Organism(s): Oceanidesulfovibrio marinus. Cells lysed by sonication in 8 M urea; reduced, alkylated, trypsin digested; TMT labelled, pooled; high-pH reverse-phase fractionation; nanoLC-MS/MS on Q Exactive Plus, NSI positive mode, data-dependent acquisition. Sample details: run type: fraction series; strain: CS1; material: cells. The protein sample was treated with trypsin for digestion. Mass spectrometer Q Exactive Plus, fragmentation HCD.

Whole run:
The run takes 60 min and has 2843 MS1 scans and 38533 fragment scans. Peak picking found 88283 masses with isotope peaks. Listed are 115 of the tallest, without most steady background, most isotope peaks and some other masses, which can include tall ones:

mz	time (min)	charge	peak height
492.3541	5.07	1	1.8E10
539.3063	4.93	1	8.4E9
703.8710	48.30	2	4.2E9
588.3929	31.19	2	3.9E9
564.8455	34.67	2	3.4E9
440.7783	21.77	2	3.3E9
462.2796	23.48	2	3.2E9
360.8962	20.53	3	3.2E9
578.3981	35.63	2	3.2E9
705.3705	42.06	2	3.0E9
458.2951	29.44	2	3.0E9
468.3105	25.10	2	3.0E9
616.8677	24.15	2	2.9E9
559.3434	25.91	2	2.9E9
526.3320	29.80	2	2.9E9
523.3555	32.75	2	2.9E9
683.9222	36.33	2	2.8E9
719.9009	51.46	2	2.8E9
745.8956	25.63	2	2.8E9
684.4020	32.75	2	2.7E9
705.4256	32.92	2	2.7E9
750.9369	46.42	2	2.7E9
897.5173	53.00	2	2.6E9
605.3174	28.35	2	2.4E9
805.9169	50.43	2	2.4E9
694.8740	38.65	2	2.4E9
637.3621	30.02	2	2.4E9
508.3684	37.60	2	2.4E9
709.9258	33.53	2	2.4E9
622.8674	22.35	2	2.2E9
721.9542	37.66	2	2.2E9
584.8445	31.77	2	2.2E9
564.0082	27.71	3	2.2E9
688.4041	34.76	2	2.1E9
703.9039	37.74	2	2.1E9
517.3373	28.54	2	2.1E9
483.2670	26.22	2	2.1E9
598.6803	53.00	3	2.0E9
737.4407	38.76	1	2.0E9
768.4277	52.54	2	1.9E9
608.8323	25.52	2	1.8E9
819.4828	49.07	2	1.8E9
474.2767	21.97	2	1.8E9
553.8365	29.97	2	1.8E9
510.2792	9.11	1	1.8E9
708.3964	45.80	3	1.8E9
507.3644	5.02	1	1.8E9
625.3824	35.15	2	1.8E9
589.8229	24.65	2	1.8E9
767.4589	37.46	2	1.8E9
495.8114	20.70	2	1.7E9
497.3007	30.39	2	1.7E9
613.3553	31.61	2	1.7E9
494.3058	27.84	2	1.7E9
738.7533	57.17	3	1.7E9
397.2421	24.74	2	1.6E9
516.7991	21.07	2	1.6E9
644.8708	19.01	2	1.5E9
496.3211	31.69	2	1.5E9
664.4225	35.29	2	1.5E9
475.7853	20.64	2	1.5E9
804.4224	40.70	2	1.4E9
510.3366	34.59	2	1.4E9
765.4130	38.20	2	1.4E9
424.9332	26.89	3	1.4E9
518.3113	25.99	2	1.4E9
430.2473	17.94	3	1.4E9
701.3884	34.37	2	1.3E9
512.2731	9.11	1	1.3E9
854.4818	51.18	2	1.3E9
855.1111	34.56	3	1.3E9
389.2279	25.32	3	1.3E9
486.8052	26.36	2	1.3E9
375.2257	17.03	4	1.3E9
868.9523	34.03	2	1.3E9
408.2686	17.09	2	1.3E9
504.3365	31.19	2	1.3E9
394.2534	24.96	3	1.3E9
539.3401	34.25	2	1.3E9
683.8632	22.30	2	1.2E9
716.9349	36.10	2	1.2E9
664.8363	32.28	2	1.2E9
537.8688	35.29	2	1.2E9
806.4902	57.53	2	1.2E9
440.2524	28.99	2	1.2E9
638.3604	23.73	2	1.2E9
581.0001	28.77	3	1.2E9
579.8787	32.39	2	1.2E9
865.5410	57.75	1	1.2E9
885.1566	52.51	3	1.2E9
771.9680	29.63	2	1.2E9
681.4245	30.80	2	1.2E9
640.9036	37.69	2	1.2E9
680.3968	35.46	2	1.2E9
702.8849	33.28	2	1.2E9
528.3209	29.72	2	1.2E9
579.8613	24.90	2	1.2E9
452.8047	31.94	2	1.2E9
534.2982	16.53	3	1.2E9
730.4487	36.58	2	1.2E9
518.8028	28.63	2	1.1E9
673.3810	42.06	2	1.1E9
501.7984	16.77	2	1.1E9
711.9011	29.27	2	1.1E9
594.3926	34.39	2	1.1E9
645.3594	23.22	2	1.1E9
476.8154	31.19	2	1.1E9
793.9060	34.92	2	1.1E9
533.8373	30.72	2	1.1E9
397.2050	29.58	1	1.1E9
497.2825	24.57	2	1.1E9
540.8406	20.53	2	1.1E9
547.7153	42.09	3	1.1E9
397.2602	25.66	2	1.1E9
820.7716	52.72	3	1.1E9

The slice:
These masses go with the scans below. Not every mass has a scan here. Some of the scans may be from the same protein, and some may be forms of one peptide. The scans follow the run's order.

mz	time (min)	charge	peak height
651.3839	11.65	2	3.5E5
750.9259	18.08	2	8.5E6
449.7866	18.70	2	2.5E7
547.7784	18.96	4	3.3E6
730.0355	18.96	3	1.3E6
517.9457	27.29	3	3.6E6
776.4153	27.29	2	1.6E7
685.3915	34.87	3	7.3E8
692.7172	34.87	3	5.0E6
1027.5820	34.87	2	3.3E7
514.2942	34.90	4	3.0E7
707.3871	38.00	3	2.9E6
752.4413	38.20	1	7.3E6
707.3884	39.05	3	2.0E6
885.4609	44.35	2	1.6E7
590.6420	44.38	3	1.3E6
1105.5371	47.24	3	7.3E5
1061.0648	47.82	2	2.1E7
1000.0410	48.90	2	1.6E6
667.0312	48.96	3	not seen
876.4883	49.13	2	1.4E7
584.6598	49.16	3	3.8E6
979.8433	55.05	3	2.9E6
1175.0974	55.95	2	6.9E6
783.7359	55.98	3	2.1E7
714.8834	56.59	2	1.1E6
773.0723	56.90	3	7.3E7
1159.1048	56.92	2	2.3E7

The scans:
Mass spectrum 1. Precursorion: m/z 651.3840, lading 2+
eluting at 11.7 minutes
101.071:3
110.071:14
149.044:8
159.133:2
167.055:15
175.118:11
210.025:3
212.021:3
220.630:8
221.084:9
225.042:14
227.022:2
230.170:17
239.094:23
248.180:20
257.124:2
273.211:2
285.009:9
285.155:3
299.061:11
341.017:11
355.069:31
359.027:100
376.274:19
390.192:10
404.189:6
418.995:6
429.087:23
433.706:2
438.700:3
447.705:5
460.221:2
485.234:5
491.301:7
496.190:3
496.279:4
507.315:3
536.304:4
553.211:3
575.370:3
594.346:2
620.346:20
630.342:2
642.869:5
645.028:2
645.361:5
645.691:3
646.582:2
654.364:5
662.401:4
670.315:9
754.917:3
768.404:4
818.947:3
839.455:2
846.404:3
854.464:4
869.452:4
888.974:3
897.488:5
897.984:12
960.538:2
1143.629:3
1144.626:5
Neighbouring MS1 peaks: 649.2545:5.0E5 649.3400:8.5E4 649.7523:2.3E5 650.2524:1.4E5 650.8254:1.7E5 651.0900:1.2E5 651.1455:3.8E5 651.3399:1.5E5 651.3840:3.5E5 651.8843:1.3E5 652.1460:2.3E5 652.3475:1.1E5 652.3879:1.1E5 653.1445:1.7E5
Sequence: (tmt)-GGATNGPAAK(tmt), very weak
Peak labels:
376.27	y1
630.34	b5
642.87	precursor-NH3 2+
230.17	intact tag

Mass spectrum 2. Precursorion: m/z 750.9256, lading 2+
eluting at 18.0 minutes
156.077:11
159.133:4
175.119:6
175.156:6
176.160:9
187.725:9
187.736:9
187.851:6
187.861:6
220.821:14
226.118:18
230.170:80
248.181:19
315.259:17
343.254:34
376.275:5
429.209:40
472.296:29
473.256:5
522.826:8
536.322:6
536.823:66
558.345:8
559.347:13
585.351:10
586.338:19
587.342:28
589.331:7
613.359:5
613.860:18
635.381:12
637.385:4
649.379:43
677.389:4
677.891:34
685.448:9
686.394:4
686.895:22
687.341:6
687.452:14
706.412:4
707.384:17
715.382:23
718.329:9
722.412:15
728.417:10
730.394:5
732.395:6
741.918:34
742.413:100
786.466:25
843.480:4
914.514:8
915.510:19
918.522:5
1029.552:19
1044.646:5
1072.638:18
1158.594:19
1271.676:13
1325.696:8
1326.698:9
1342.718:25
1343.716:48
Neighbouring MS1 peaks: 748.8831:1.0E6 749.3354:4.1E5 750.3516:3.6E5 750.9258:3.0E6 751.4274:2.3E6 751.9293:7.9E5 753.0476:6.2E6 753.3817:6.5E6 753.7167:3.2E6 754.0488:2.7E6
Sequence: (tmt)-LENEK(tmt)PQGQ, very strong
Peak labels:
429.21	y4
786.47	y5
915.51	y6
1029.55	y7
1158.59	y8
343.25	b1
472.30	b2
586.34	b3
715.38	b4
1072.64	b5
536.82	b5 2+
585.35	b6 2+
649.38	b7 2+
677.89	b8 2+
315.26	a1
558.35	a3
1044.65	a5
741.92	precursor-H2O 2+
742.41	precursor-NH3 2+
226.12	int(PQ)
730.39	int(ENEK(tmt))
230.17	intact tag

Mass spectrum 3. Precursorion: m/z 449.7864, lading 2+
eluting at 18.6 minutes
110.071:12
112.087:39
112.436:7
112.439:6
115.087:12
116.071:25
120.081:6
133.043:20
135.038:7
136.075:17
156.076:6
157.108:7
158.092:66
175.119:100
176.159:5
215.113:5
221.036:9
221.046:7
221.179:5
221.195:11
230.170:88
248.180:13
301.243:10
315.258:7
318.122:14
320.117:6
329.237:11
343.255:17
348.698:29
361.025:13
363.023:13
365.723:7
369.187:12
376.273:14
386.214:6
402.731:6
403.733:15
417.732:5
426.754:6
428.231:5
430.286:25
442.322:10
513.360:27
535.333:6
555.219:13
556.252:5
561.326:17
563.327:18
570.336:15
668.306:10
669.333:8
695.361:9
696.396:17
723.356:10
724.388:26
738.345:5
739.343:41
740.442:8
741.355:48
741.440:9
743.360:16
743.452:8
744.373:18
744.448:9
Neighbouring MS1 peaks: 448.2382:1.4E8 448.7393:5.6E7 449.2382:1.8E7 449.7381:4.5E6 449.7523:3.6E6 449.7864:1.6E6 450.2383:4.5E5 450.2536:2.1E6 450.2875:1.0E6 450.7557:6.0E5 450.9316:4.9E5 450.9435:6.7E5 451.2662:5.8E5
Sequence: (tmt)-VLAPGGR, strong
Peak labels:
175.12	y1
386.21	y4
570.34	y6
329.24	b1
442.32	b2
513.36	b3
157.11	y1-H2O
158.09	y1-NH3
215.11	y2-NH3
369.19	y4-NH3
301.24	a1
112.09	R-NH3 immonium
230.17	intact tag

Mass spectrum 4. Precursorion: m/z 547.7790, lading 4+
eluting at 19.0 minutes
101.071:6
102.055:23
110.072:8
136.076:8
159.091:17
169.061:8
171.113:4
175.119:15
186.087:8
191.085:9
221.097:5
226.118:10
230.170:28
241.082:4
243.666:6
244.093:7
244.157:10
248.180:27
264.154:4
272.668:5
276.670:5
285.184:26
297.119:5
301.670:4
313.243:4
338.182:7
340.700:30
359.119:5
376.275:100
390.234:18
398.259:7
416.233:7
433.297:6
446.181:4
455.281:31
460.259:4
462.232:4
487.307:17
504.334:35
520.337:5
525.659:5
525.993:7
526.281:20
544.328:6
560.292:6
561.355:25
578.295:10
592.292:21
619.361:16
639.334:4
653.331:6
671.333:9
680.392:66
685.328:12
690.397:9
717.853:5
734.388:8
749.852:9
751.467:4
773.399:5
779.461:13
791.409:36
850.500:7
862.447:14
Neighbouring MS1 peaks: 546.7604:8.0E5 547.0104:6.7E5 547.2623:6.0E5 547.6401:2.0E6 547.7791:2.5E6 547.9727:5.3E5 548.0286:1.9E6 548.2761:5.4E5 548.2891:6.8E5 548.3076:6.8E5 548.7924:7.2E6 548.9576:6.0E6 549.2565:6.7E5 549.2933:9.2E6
Sequence: (tmt)-M(ox)APSPHGPYWEEGQK(tmt), very strong
Peak labels:
376.28	y1
504.33	y2
561.36	y3
690.40	y4
462.23	b7 2+
592.29	b9 2+
685.33	b10 2+
749.85	b11 2+
487.31	y2-NH3
244.16	y2-NH3 2+
544.33	y3-NH3
272.67	y3-NH3 2+
101.07	Q immonium
102.06	E immonium
110.07	H immonium
136.08	Y immonium
159.09	W immonium
230.17	intact tag

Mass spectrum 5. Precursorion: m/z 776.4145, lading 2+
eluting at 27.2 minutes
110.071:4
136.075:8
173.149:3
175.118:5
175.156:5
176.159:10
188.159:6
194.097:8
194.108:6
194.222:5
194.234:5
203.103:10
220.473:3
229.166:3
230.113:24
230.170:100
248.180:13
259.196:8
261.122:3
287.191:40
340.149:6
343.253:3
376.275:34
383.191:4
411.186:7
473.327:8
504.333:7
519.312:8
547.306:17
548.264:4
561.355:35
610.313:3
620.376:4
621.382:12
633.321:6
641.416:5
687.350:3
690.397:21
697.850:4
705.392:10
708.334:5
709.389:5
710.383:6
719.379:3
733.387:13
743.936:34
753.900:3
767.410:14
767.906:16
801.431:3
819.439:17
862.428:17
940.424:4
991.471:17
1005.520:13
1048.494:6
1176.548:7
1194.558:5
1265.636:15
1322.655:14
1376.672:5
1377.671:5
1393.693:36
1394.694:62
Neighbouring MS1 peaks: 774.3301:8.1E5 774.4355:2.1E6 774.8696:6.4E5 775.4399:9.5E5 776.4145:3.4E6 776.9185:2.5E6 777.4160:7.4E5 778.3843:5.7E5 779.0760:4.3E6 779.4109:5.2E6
Compared with scan 4, the neutral mass is about 636.27 Da lighter. Shared peaks include scan 4's y1, y2, y3 and y4.
Sequence: (tmt)-GPYWEEGQK(tmt), very strong
Peak labels:
376.28	y1
504.33	y2
561.36	y3
690.40	y4
819.44	y5
1005.52	y6
1265.64	y8
633.32	y8 2+
287.19	b1
547.31	b3
733.39	b4
862.43	b5
991.47	b6
1048.49	b7
1176.55	b8
801.43	y5-H2O
259.20	a1
519.31	a3
705.39	a4
767.41	precursor-H2O 2+
767.91	precursor-NH3 2+
261.12	int(PY)
136.08	Y immonium
230.17	intact tag

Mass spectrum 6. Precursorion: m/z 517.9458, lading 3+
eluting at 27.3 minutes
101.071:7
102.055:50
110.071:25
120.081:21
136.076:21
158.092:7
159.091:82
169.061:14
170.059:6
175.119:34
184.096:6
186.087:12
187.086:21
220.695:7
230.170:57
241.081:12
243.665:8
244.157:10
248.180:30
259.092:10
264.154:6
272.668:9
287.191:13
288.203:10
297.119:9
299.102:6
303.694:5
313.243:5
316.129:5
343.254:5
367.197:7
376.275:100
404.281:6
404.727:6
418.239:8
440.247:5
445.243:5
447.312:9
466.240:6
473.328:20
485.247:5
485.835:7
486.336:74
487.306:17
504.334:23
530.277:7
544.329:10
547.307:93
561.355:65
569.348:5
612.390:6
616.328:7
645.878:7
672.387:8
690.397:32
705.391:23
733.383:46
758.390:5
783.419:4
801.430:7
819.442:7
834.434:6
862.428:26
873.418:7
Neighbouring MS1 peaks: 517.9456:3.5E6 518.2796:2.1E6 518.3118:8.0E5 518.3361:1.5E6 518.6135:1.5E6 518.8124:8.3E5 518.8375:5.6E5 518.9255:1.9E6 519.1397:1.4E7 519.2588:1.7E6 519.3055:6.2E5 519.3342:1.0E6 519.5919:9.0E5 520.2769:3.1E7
The same neutral mass as scan 5, in a different charge state and at about the same time. The peaks in common include scan 5's b3, b4, b5, y1, y2, y3, y4 and y5.
Sequence: (tmt)-GPYWEEGQK(tmt), very strong
Peak labels:
376.28	y1
504.33	y2
561.36	y3
690.40	y4
819.44	y5
287.19	b1
547.31	b3
733.38	b4
862.43	b5
487.31	y2-NH3
244.16	y2-NH3 2+
544.33	y3-NH3
272.67	y3-NH3 2+
672.39	y4-H2O
801.43	y5-H2O
705.39	a4
834.43	a5
158.09	int(GQ-CO)
186.09	int(GQ)
241.08	int(EE-H2O)
259.09	int(EE)
316.13	int(WE)
101.07	Q immonium
102.06	E immonium
136.08	Y immonium
159.09	W immonium
230.17	intact tag

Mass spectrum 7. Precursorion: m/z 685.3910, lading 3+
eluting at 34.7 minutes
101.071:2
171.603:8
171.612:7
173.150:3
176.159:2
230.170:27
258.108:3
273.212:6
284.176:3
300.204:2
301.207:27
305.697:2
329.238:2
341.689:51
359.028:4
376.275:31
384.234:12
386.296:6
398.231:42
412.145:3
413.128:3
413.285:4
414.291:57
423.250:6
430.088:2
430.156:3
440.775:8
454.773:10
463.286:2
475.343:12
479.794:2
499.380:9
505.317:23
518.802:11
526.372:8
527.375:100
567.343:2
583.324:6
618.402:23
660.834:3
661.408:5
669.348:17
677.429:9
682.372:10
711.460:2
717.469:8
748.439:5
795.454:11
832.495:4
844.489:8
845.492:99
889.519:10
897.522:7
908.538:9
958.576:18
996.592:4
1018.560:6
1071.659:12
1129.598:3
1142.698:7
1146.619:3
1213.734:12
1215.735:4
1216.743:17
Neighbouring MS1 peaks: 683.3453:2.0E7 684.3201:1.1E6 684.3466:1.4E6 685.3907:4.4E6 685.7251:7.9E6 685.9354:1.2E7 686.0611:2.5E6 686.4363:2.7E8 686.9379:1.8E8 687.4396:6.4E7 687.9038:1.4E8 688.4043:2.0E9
Sequence: (tmt)-VTHDLIQEGDVIEK(tmt), very strong
Peak labels:
376.28	y1
505.32	y2
618.40	y3
717.47	y4
832.50	y5
889.52	y6
1018.56	y7
1146.62	y8
329.24	b1
567.34	b3
284.18	b3 2+
682.37	b4
341.69	b4 2+
795.45	b5
398.23	b5 2+
908.54	b6
454.77	b6 2+
518.80	b7 2+
583.32	b8 2+
669.35	b10 2+
1129.60	y8-NH3
660.83	b10-NH3 2+
430.16	int(QEGD)
101.07	Q immonium
230.17	intact tag

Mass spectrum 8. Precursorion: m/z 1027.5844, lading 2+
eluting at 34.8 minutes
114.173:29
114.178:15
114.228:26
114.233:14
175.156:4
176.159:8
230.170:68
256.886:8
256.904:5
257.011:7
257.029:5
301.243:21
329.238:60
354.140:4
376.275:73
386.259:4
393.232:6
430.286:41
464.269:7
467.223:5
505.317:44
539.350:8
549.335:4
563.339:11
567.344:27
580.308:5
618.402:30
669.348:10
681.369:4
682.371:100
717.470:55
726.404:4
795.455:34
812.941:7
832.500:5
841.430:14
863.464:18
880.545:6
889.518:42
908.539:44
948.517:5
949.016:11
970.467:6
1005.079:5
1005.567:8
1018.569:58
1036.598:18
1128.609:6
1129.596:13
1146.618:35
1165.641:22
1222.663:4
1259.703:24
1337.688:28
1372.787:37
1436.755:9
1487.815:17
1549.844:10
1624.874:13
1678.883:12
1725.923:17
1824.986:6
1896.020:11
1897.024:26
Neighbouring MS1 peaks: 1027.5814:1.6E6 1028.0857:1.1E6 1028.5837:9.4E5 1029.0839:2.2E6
The same neutral mass as scan 7, at another charge and at about the same time. Shared peaks include that scan's y1, y2, y3, y4, y5, y6, y7 and y8.
Sequence: (tmt)-VTHDLIQEGDVIEK(tmt), very strong
Peak labels:
376.28	y1
505.32	y2
618.40	y3
717.47	y4
832.50	y5
889.52	y6
1018.57	y7
1146.62	y8
1259.70	y9
1372.79	y10
1487.82	y11
1624.87	y12
812.94	y12 2+
1725.92	y13
863.46	y13 2+
329.24	b1
430.29	b2
567.34	b3
682.37	b4
795.46	b5
908.54	b6
1036.60	b7
1165.64	b8
1222.66	b9
1337.69	b10
669.35	b10 2+
1436.76	b11
1549.84	b12
1678.88	b13
1128.61	y8-H2O
1129.60	y8-NH3
549.34	b3-H2O
301.24	a1
539.35	a3
880.55	a6
354.14	int(THD)
467.22	int(THDL)
230.17	intact tag

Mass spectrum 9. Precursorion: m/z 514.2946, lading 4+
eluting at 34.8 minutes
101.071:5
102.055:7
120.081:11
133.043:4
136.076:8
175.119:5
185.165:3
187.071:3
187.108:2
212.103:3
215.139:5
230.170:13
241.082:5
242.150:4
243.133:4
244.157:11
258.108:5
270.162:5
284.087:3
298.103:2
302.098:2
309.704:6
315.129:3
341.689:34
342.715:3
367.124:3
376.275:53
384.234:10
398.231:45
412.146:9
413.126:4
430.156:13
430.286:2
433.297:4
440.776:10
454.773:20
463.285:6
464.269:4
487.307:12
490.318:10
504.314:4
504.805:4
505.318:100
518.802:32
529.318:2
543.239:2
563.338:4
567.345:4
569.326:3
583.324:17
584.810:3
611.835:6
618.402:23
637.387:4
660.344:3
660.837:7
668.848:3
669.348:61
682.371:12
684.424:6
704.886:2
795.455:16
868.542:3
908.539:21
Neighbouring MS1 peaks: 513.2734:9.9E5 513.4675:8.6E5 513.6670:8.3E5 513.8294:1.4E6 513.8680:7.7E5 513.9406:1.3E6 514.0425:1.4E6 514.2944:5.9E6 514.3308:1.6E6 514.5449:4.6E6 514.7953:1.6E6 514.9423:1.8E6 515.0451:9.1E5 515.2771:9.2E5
Same neutral mass as scan 7, in a different charge state and at about the same time. The peaks in common include scan 7's b6, b6 2+, b7 2+, b8 2+, b10 2+, y1, y2 and y3.
Sequence: (tmt)-VTHDLIQEGDVIEK(tmt), very strong
Peak labels:
376.28	y1
505.32	y2
618.40	y3
309.70	y3 2+
430.29	b2
567.35	b3
682.37	b4
341.69	b4 2+
795.46	b5
398.23	b5 2+
908.54	b6
454.77	b6 2+
518.80	b7 2+
583.32	b8 2+
611.84	b9 2+
669.35	b10 2+
487.31	y2-H2O
244.16	y2-H2O 2+
660.34	b10-H2O 2+
660.84	b10-NH3 2+
187.07	int(EG)
215.14	int(IE-CO)
242.15	int(IQ)
243.13	int(IE)
258.11	int(QE)
284.09	int(EGD-H2O)
302.10	int(EGD)
315.13	int(QEG)
430.16	int(QEGD)
101.07	Q immonium
102.06	E immonium
230.17	intact tag

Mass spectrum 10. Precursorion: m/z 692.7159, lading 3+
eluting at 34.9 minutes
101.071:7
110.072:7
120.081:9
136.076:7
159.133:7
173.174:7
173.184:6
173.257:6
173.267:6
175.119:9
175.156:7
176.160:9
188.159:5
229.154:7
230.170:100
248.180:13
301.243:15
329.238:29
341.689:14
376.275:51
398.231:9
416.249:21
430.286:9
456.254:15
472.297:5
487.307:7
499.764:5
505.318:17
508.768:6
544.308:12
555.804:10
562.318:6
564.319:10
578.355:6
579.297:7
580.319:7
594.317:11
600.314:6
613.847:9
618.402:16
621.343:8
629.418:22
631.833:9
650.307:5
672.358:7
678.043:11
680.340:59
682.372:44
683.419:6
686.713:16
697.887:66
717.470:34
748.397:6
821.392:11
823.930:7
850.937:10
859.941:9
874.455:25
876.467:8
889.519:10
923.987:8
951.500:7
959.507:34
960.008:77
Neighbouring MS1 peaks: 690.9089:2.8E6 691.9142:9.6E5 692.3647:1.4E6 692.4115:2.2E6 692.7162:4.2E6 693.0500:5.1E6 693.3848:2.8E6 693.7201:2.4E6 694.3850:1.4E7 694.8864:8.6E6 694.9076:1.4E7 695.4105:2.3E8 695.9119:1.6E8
Relative to scan 8, this peptide measures about 21.97 Da heavier. Shared peaks include that scan's b1, b2, b4, y1, y2, y3, y4 and y6. Shifted by that mass, divided by the ion's charge: scan 8's b10 2+ to 680.34, y12 2+ to 823.93, y13 2+ to 874.46.
Sequence: (tmt)-VTHDLIQEGDVIEK(tmt) plus a sodium ion in place of a proton (+21.982 Da), site not determined, strong
Peak labels:
376.28	y1
505.32	y2
618.40	y3
717.47	y4
889.52	y6
697.89	y10 2+
823.93	y12 2+
874.46	y13 2+
329.24	b1
430.29	b2
682.37	b4
341.69	b4 2+
398.23	b5 2+
594.32	b8 2+
680.34	b10 2+
850.94	b13 2+
487.31	y2-H2O
301.24	a1
686.71	precursor-H2O 3+
101.07	Q immonium
110.07	H immonium
230.17	intact tag

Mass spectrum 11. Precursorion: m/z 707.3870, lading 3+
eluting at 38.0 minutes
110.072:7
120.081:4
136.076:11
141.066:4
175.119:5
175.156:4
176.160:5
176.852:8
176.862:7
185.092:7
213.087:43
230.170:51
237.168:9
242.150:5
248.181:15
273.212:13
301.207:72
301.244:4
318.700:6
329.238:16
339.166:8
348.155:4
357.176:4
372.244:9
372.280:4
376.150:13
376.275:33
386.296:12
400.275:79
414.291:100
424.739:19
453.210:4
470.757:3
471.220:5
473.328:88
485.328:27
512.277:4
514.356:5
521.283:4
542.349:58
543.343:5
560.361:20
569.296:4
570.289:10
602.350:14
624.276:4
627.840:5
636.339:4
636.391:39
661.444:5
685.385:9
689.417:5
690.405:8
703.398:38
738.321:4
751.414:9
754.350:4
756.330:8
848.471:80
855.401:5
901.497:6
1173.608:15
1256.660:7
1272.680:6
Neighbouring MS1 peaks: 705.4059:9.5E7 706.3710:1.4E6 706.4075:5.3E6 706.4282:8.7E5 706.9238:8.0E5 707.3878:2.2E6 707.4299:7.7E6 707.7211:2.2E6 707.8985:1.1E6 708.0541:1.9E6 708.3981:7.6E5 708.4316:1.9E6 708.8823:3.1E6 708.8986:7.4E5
Sequence: (tmt)-VAW(ox)TPTGTNVPDYPK(tmt), strong
Peak labels:
376.28	y1
473.33	y2
237.17	y2 2+
636.39	y3
318.70	y3 2+
751.41	y4
848.47	y5
424.74	y5 2+
329.24	b1
400.28	b2
602.35	b3
703.40	b4
901.50	b6
1173.61	b9
1272.68	b10
685.39	b4-H2O
301.24	a1
372.28	a2
185.09	int(PD-CO)
213.09	int(PD)
357.18	int(TPTG)
376.15	int(PDY)
471.22	int(PTGTN)
570.29	int(PTGTNV)
136.08	Y immonium
230.17	intact tag

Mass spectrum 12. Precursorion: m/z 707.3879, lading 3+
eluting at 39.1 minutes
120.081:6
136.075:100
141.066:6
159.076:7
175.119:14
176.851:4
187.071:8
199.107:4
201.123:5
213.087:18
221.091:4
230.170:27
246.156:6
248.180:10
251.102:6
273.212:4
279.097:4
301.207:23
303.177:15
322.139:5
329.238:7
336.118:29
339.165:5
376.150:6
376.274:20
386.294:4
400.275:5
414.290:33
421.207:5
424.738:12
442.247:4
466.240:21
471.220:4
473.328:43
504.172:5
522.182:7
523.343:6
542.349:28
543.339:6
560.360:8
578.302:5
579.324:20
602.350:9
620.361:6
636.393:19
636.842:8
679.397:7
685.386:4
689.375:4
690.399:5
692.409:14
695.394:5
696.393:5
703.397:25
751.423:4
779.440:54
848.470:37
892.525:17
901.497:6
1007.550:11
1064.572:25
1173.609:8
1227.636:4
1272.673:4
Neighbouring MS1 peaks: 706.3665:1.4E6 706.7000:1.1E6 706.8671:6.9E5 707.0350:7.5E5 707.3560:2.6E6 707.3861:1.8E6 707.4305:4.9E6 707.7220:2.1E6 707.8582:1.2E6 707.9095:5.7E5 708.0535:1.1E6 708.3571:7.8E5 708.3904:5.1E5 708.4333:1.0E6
Same precursor as scan 11. The peaks in common include that scan's b9, b10, y1, y2, y3, y4, y5 and y5 2+.
Sequence: (tmt)-VAW(ox)TPTGTNVPDYPK(tmt), strong
Peak labels:
376.27	y1
473.33	y2
636.39	y3
751.42	y4
848.47	y5
424.74	y5 2+
329.24	b1
400.28	b2
602.35	b3
703.40	b4
901.50	b6
1173.61	b9
1272.67	b10
685.39	b4-H2O
376.15	int(PDY)
471.22	int(PTGTN)
136.08	Y immonium
230.17	intact tag

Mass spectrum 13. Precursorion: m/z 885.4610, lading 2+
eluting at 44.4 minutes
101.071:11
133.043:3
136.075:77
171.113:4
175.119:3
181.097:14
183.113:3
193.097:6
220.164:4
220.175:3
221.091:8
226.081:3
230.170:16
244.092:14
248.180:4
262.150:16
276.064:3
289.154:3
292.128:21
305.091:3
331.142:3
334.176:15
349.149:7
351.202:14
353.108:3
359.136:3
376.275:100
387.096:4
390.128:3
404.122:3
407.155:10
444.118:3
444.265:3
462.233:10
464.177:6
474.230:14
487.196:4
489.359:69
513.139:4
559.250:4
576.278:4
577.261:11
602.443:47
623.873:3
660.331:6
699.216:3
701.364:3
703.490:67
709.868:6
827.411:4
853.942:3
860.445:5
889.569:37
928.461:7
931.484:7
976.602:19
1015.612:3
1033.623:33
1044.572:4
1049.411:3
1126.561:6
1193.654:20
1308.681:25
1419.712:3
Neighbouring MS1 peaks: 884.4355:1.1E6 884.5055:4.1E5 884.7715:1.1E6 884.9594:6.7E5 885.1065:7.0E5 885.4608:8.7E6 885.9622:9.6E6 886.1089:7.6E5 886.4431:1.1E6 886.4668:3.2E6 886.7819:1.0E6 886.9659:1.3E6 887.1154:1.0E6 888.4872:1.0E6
Sequence: LGYQDC(cam)GSWTLLK(tmt), very strong
Peak labels:
376.28	y1
489.36	y2
602.44	y3
703.49	y4
889.57	y5
976.60	y6
1033.62	y7
1193.65	y8
1308.68	y9
171.11	b2
334.18	b3
462.23	b4
577.26	b5
1015.61	y7-H2O
1419.71	y10-NH3
709.87	y10-H2O 2+
559.25	b5-H2O
1049.41	b9-H2O
193.10	int(GY-CO)
221.09	int(GY)
244.09	int(QD)
276.06	int(DC(cam))
292.13	int(YQ)
305.09	int(C(cam)GS)
331.14	int(GSW)
349.15	int(GYQ)
404.12	int(QDC(cam))
407.16	int(YQD)
464.18	int(GYQD)
101.07	Q immonium
133.04	C(cam) immonium
136.08	Y immonium
230.17	intact tag

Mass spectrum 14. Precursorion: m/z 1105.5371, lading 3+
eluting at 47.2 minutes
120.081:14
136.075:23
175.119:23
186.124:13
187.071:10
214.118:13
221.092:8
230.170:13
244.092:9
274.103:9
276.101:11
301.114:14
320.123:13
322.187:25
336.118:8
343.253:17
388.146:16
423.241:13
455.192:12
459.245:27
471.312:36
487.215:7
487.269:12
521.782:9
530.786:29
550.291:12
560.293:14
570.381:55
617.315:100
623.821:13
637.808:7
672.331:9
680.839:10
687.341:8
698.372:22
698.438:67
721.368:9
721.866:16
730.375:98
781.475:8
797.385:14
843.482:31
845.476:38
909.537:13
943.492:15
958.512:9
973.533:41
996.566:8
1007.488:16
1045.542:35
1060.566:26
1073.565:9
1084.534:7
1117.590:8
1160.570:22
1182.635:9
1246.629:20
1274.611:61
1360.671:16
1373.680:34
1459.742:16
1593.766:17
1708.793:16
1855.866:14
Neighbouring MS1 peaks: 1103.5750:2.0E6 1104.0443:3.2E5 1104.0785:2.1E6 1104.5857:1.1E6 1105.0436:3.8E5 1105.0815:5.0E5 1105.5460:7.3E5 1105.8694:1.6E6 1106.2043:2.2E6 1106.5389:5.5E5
Sequence: (tmt)-LQVQM(ox)QSGENVFDGYVNDSDLIGTHFR, very strong
Peak labels:
175.12	y1
322.19	y2
459.25	y3
560.29	y4
617.32	y5
843.48	y7
958.51	y8
1045.54	y9
1160.57	y10
1274.61	y11
637.81	y11 2+
1373.68	y12
687.34	y12 2+
1593.77	y14
797.39	y14 2+
1708.79	y15
1855.87	y16
343.25	b1
471.31	b2
570.38	b3
698.44	b4
845.48	b5
973.53	b6
1060.57	b7
1117.59	b8
1246.63	b9
1360.67	b10
1459.74	b11
781.48	b5-CH4SO
909.54	b6-CH4SO
996.57	b7-CH4SO
1182.64	b9-CH4SO
186.12	int(NV-CO)
187.07	int(GE)
214.12	int(NV)
221.09	int(GY)
244.09	int(EN)
274.10	int(SGE)
276.10	int(QM(ox))
301.11	int(GEN)
320.12	int(FDG)
336.12	int(DGY)
388.15	int(SGEN)
120.08	F immonium
136.08	Y immonium
230.17	intact tag

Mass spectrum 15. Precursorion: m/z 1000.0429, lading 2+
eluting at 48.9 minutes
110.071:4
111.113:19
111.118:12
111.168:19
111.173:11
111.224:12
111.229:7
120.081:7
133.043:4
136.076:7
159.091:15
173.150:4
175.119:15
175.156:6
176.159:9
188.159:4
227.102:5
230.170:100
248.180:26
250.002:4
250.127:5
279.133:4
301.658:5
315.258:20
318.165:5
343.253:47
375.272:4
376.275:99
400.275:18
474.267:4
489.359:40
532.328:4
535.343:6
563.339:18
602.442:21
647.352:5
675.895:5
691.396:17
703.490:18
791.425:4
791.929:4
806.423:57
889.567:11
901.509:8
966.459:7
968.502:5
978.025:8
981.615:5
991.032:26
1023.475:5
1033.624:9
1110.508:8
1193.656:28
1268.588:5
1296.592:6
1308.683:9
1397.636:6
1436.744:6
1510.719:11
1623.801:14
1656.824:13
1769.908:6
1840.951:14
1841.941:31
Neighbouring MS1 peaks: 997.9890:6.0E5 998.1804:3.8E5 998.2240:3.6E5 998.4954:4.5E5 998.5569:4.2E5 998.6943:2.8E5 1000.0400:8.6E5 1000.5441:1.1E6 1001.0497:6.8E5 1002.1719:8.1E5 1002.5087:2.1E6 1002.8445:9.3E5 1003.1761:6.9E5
Compared with scan 13, this peptide measures about 229.16 Da heavier. Shared peaks include that scan's y1, y2, y3, y4, y5, y7, y8 and y9. Moved by the same mass: scan 13's b2 to 400.28, b3 to 563.34, b4 to 691.40, b5 to 806.42.
Sequence: (tmt)-LGYQDC(cam)GSWTLLK(tmt), very strong
Peak labels:
376.28	y1
489.36	y2
602.44	y3
703.49	y4
889.57	y5
1033.62	y7
1193.66	y8
1308.68	y9
1436.74	y10
1656.82	y12
343.25	b1
400.28	b2
563.34	b3
691.40	b4
806.42	b5
966.46	b6
1023.48	b7
1110.51	b8
1296.59	b9
1397.64	b10
1510.72	b11
1623.80	b12
315.26	a1
535.34	a3
1268.59	a9
991.03	precursor-H2O 2+
133.04	C(cam) immonium
136.08	Y immonium
159.09	W immonium
230.17	intact tag

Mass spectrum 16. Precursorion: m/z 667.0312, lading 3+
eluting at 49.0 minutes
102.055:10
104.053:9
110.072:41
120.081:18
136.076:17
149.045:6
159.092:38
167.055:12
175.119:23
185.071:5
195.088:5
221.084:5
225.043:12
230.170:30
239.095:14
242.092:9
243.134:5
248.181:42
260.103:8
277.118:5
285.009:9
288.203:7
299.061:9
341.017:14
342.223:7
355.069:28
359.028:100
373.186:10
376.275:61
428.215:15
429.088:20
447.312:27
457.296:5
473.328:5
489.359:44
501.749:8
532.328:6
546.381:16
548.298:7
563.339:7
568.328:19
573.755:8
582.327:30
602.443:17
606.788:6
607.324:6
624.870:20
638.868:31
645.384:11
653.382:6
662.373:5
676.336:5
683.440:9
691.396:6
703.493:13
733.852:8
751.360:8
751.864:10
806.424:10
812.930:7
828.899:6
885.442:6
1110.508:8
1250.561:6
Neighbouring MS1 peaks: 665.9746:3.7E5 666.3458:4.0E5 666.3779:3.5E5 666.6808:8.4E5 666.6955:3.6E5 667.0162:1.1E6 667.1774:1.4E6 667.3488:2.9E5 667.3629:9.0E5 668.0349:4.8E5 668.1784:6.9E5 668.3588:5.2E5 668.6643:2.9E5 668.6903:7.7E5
Same neutral mass as scan 15, at another charge and at about the same time. Recurring here: scan 15's b3, b4, b5, b8, y1, y2, y3 and y4.
Sequence: (tmt)-LGYQDC(cam)GSWTLLK(tmt), very strong
Peak labels:
376.28	y1
489.36	y2
602.44	y3
703.49	y4
563.34	b3
691.40	b4
806.42	b5
1110.51	b8
136.08	Y immonium
159.09	W immonium
230.17	intact tag

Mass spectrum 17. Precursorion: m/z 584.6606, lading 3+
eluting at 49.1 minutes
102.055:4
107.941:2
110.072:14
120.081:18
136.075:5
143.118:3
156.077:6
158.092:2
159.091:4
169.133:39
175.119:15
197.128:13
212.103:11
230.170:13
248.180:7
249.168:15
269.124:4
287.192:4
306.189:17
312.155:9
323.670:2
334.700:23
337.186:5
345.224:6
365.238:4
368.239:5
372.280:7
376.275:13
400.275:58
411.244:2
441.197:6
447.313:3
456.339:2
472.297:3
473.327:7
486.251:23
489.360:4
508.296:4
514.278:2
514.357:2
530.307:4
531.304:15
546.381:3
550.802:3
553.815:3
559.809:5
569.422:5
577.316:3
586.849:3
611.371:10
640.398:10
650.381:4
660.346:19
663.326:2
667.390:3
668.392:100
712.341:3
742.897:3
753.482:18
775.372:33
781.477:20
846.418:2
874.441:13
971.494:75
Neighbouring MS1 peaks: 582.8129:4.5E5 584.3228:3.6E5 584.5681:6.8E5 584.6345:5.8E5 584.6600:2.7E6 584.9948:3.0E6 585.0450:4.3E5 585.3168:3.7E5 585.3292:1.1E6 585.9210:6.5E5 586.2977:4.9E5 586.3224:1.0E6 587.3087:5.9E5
Sequence: (tmt)-GLPNGLPVDEWGIR, very strong
Peak labels:
175.12	y1
345.22	y3
531.30	y4
660.35	y5
775.37	y6
874.44	y7
971.49	y8
486.25	y8 2+
287.19	b1
400.28	b2
611.37	b4
668.39	b5
781.48	b6
158.09	y1-NH3
514.28	y4-NH3
650.38	b5-H2O
372.28	a2
640.40	a5
753.48	a6
169.13	int(PV-CO)
197.13	int(PV)
212.10	int(PN)
269.12	int(PNG)
312.16	int(PVD)
441.20	int(PVDE)
102.06	E immonium
159.09	W immonium
230.17	intact tag

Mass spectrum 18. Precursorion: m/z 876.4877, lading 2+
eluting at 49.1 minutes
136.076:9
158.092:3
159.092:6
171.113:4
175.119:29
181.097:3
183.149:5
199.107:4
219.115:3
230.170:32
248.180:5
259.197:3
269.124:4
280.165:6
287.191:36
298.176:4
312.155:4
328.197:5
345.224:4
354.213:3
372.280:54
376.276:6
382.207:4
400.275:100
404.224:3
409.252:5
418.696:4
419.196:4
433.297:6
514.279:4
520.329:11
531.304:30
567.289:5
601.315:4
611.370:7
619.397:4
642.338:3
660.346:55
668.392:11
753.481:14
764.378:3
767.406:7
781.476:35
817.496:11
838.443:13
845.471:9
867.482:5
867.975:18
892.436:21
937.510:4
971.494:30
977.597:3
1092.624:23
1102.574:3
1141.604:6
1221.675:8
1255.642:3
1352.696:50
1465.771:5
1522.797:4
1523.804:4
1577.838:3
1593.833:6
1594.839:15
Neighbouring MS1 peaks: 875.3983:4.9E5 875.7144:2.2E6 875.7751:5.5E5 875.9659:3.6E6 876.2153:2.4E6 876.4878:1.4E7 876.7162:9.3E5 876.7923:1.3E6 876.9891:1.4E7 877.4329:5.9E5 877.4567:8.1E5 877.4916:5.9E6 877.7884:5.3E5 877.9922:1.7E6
Same neutral mass as scan 17, in a different charge state and at about the same time. Shared peaks include that scan's b4, b5, b6, y1, y3, y4, y5 and y8.
Sequence: (tmt)-GLPNGLPVDEWGIR, very strong
Peak labels:
175.12	y1
345.22	y3
531.30	y4
660.35	y5
971.49	y8
1141.60	y10
1255.64	y11
1352.70	y12
1465.77	y13
287.19	b1
400.28	b2
611.37	b4
668.39	b5
781.48	b6
977.60	b8
1092.62	b9
1221.68	b10
1577.84	b13
158.09	y1-NH3
328.20	y3-NH3
514.28	y4-NH3
642.34	y5-H2O
259.20	a1
372.28	a2
753.48	a6
867.48	precursor-H2O 2+
867.98	precursor-NH3 2+
171.11	int(GL)
269.12	int(PNG)
312.16	int(PVD)
382.21	int(LPNG)
159.09	W immonium
230.17	intact tag

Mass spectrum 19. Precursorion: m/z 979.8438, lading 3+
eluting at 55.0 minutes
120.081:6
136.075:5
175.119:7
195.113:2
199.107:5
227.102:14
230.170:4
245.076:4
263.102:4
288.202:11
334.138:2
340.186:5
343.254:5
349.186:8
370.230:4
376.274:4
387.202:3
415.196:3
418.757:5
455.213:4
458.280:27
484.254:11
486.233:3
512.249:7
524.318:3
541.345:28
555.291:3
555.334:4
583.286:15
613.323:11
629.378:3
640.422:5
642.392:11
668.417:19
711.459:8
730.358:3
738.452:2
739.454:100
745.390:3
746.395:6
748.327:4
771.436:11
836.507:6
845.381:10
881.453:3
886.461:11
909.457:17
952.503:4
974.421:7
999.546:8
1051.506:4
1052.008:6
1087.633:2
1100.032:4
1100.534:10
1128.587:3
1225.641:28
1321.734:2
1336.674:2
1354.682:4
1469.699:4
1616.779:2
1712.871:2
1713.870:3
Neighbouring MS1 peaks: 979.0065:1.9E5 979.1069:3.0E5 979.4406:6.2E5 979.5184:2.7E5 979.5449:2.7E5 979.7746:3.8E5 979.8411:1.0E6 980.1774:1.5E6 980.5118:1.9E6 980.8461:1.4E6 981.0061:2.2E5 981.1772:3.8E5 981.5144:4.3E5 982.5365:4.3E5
Sequence: (tmt)-IDPIAPPPGYAFDEPELDETPGVLR, very strong
Peak labels:
175.12	y1
288.20	y2
541.35	y5
642.39	y6
771.44	y7
886.46	y8
999.55	y9
1128.59	y10
1225.64	y11
613.32	y11 2+
1354.68	y12
1469.70	y13
1616.78	y14
1051.51	y19 2+
1100.03	y20 2+
343.25	b1
458.28	b2
555.33	b3
668.42	b4
739.45	b5
836.51	b6
1087.63	b9
1321.73	b11
1712.87	b14
524.32	y5-NH3
1336.67	y12-H2O
640.42	a4
711.46	a5
195.11	int(PP)
199.11	int(TP)
227.10	int(EP)
245.08	int(DE)
263.10	int(FD)
334.14	int(AFD)
340.19	int(PEL)
349.19	int(PPPG)
415.20	int(PPGY)
455.21	int(PELD)
486.23	int(PPGYA)
512.25	int(PPPGY)
583.29	int(PPPGYA)
120.08	F immonium
136.08	Y immonium
230.17	intact tag
1052.01	y19 2+ M+1
1100.53	y20 2+ M+1
1713.87	b14 M+1

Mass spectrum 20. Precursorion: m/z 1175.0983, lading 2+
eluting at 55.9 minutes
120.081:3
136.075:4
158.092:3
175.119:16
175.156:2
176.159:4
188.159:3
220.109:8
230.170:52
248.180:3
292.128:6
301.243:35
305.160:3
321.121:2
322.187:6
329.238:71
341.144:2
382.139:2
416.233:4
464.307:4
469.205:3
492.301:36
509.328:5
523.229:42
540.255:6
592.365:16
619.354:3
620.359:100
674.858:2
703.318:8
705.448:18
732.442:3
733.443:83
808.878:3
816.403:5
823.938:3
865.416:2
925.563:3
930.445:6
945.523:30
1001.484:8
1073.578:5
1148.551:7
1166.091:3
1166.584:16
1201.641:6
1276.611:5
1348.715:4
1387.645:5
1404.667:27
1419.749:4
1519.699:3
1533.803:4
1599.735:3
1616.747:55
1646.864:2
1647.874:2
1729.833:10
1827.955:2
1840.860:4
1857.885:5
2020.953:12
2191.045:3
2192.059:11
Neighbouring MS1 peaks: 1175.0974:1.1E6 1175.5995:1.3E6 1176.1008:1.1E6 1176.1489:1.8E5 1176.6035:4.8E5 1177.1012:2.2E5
Sequence: (tmt)-VYQLPDQQFANLYW(diox)FR, strong
Peak labels:
175.12	y1
322.19	y2
540.26	y3
703.32	y4
816.40	y5
930.45	y6
1001.48	y7
1148.55	y8
1276.61	y9
1404.67	y10
1519.70	y11
1616.75	y12
808.88	y12 2+
1729.83	y13
865.42	y13 2+
1857.89	y14
2020.95	y15
329.24	b1
492.30	b2
620.36	b3
733.44	b4
945.52	b6
1073.58	b7
1201.64	b8
1348.72	b9
1419.75	b10
1646.86	b12
158.09	y1-NH3
305.16	y2-NH3
523.23	y3-NH3
1387.65	y10-NH3
1840.86	y14-NH3
301.24	a1
464.31	a2
592.37	a3
705.45	a4
1166.09	precursor-H2O 2+
1166.58	precursor-NH3 2+
292.13	int(YQ)
341.14	int(PDQ)
382.14	int(YW(diox))
469.21	int(PDQQ)
120.08	F immonium
136.08	Y immonium
230.17	intact tag
1647.87	b12 M+1

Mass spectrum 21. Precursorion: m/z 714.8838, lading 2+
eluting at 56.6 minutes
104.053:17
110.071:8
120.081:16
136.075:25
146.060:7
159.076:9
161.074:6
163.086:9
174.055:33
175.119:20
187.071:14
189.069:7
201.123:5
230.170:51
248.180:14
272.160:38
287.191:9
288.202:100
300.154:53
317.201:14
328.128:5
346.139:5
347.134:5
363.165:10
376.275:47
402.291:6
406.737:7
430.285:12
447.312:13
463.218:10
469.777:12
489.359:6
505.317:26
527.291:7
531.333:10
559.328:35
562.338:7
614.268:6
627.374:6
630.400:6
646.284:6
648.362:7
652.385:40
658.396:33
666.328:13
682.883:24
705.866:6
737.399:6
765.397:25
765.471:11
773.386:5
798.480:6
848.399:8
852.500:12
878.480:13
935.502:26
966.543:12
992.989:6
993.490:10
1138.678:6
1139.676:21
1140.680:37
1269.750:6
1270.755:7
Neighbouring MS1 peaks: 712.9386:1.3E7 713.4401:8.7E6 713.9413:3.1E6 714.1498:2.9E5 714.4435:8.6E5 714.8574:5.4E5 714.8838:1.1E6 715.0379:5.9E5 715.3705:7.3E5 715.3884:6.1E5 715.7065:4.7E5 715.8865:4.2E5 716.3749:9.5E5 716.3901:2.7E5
Sequence: no peptide assigned

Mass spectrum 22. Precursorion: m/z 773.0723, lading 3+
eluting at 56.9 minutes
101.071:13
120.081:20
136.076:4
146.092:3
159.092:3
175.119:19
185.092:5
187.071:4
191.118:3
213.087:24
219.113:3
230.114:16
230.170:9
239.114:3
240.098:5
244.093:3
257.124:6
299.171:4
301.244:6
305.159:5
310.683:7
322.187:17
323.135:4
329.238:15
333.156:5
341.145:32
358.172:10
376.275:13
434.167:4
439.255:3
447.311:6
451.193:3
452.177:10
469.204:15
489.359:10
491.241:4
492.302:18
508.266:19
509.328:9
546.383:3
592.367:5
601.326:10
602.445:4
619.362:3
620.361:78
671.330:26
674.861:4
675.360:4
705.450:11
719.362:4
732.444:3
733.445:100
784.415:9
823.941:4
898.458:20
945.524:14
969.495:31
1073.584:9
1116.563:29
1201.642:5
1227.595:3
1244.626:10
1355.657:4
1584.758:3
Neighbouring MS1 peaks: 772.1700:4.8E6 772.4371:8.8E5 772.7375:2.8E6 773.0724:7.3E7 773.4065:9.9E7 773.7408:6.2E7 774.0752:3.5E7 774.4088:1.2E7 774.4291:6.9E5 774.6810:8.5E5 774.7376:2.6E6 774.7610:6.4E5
Against scan 20, the neutral mass is about 31.99 Da lighter. The peaks in common include that scan's b2, b3, b4, b6, b7, b8, y1 and y2. Moved by the same mass: that scan's y3 to 508.27, y4 to 671.33, y5 to 784.42, y6 to 898.46, y7 to 969.50.
Sequence: (tmt)-VYQLPDQQFANLYWFR, very strong
Peak labels:
175.12	y1
322.19	y2
508.27	y3
671.33	y4
784.42	y5
898.46	y6
969.50	y7
1116.56	y8
1244.63	y9
1584.76	y12
329.24	b1
492.30	b2
620.36	b3
733.45	b4
945.52	b6
1073.58	b7
1201.64	b8
305.16	y2-NH3
491.24	y3-NH3
1227.60	y9-NH3
1355.66	y10-NH3
301.24	a1
592.37	a3
705.45	a4
185.09	int(PD-CO)
191.12	int(FA-CO)
213.09	int(PD)
219.11	int(FA)
244.09	int(DQ)
257.12	int(QQ)
299.17	int(ANL)
333.16	int(FAN)
341.15	int(PDQ)
469.20	int(PDQQ)
101.07	Q immonium
120.08	F immonium
136.08	Y immonium
159.09	W immonium
230.17	intact tag

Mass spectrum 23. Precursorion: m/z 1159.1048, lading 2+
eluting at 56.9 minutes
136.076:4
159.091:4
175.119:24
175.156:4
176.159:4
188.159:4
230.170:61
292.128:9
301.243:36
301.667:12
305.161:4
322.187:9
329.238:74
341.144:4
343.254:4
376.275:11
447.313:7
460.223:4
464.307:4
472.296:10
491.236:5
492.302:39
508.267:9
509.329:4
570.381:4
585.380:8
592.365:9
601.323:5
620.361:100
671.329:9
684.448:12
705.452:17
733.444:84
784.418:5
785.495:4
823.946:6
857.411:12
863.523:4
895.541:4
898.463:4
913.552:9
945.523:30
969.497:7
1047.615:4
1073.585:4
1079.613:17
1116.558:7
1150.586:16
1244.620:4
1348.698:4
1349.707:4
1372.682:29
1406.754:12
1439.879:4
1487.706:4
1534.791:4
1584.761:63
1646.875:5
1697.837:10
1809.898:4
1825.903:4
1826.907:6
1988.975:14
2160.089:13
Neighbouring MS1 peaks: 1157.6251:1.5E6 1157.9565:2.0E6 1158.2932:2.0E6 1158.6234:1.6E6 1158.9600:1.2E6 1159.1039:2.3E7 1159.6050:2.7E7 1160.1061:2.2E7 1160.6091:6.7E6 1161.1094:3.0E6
Same neutral mass as scan 22, at another charge and at about the same time. Recurring here: that scan's y3, y4, y5, y6, y7, y8, y9 and y12.
Sequence: (tmt)-VYQLPDQQFANLYWFR, very strong
Peak labels:
175.12	y1
322.19	y2
508.27	y3
671.33	y4
784.42	y5
898.46	y6
969.50	y7
1116.56	y8
1244.62	y9
1372.68	y10
1487.71	y11
1584.76	y12
1697.84	y13
1825.90	y14
1988.98	y15
329.24	b1
492.30	b2
620.36	b3
733.44	b4
945.52	b6
1073.59	b7
1348.70	b9
1646.88	b12
305.16	y2-NH3
491.24	y3-NH3
301.24	a1
464.31	a2
592.37	a3
705.45	a4
1150.59	precursor-NH3 2+
292.13	int(YQ)
341.14	int(PDQ)
136.08	Y immonium
159.09	W immonium
230.17	intact tag
1349.71	b9 M+1
1826.91	y14 M+1

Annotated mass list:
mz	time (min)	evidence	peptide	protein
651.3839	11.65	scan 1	(tmt)-GGATNGPAAK(tmt) (only a guess)	Carbohydrate ABC transporter substrate-binding protein (A0A6P1ZCR0), if the peptide is right
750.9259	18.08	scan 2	(tmt)-LENEK(tmt)PQGQ	Carbohydrate ABC transporter substrate-binding protein (A0A6P1ZCR0)
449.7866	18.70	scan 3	(tmt)-VLAPGGR	RsmB/NOP family class I SAM-dependent RNA methyltransferase (A0ABX6NI16)
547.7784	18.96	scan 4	(tmt)-M(ox)APSPHGPYWEEGQK(tmt)	Carbohydrate ABC transporter substrate-binding protein (A0A6P1ZCR0)
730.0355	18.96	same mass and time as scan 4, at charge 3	(tmt)-M(ox)APSPHGPYWEEGQK(tmt)	Carbohydrate ABC transporter substrate-binding protein (A0A6P1ZCR0)
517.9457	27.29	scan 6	(tmt)-GPYWEEGQK(tmt)	Carbohydrate ABC transporter substrate-binding protein (A0A6P1ZCR0)
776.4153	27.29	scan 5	(tmt)-GPYWEEGQK(tmt)	Carbohydrate ABC transporter substrate-binding protein (A0A6P1ZCR0)
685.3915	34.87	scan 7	(tmt)-VTHDLIQEGDVIEK(tmt)	Carbohydrate ABC transporter substrate-binding protein (A0A6P1ZCR0)
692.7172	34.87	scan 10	(tmt)-VTHDLIQEGDVIEK(tmt) and a sodium ion in place of a proton (+21.982 Da), position not fixed by the fragments	Carbohydrate ABC transporter substrate-binding protein (A0A6P1ZCR0)
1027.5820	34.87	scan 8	(tmt)-VTHDLIQEGDVIEK(tmt)	Carbohydrate ABC transporter substrate-binding protein (A0A6P1ZCR0)
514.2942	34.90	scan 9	(tmt)-VTHDLIQEGDVIEK(tmt)	Carbohydrate ABC transporter substrate-binding protein (A0A6P1ZCR0)
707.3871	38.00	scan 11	(tmt)-VAW(ox)TPTGTNVPDYPK(tmt)	Carbohydrate ABC transporter substrate-binding protein (A0A6P1ZCR0)
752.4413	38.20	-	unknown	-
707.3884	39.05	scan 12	(tmt)-VAW(ox)TPTGTNVPDYPK(tmt)	Carbohydrate ABC transporter substrate-binding protein (A0A6P1ZCR0)
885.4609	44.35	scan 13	LGYQDC(cam)GSWTLLK(tmt)	Carbohydrate ABC transporter substrate-binding protein (A0A6P1ZCR0)
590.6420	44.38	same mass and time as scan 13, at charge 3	LGYQDC(cam)GSWTLLK(tmt)	Carbohydrate ABC transporter substrate-binding protein (A0A6P1ZCR0)
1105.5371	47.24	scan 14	(tmt)-LQVQM(ox)QSGENVFDGYVNDSDLIGTHFR	Carbohydrate ABC transporter substrate-binding protein (A0A6P1ZCR0)
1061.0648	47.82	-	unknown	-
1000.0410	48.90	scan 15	(tmt)-LGYQDC(cam)GSWTLLK(tmt)	Carbohydrate ABC transporter substrate-binding protein (A0A6P1ZCR0)
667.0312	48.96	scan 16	(tmt)-LGYQDC(cam)GSWTLLK(tmt)	Carbohydrate ABC transporter substrate-binding protein (A0A6P1ZCR0)
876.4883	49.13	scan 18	(tmt)-GLPNGLPVDEWGIR	Carbohydrate ABC transporter substrate-binding protein (A0A6P1ZCR0)
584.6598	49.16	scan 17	(tmt)-GLPNGLPVDEWGIR	Carbohydrate ABC transporter substrate-binding protein (A0A6P1ZCR0)
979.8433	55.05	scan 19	(tmt)-IDPIAPPPGYAFDEPELDETPGVLR	RsmB/NOP family class I SAM-dependent RNA methyltransferase (A0ABX6NI16)
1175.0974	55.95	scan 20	(tmt)-VYQLPDQQFANLYW(diox)FR	Carbohydrate ABC transporter substrate-binding protein (A0A6P1ZCR0)
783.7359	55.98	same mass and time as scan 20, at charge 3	(tmt)-VYQLPDQQFANLYW(diox)FR	Carbohydrate ABC transporter substrate-binding protein (A0A6P1ZCR0)
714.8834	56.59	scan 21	unknown	-
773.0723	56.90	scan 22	(tmt)-VYQLPDQQFANLYWFR	Carbohydrate ABC transporter substrate-binding protein (A0A6P1ZCR0)
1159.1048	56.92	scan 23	(tmt)-VYQLPDQQFANLYWFR	Carbohydrate ABC transporter substrate-binding protein (A0A6P1ZCR0)

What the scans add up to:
- Scans 2, 4, 5, 6, 7, 8, 9, 10, 11, 12, 13, 14, 15, 16, 17, 18, 20, 22 and 23: 9 peptides of Carbohydrate ABC transporter substrate-binding protein (DQK91_16830, A0A6P1ZCR0). These scans cover residues 101-141, 182-197, 277-290, 380-407, 471-485 and 555-563 of its 580 residues. Scan 1 may belong here too.
- Scans 3 and 19: 2 peptides of RsmB/NOP family class I SAM-dependent RNA methyltransferase (E8L03_15225, A0ABX6NI16). These scans cover residues 231-237 and 265-289 of its 464 residues.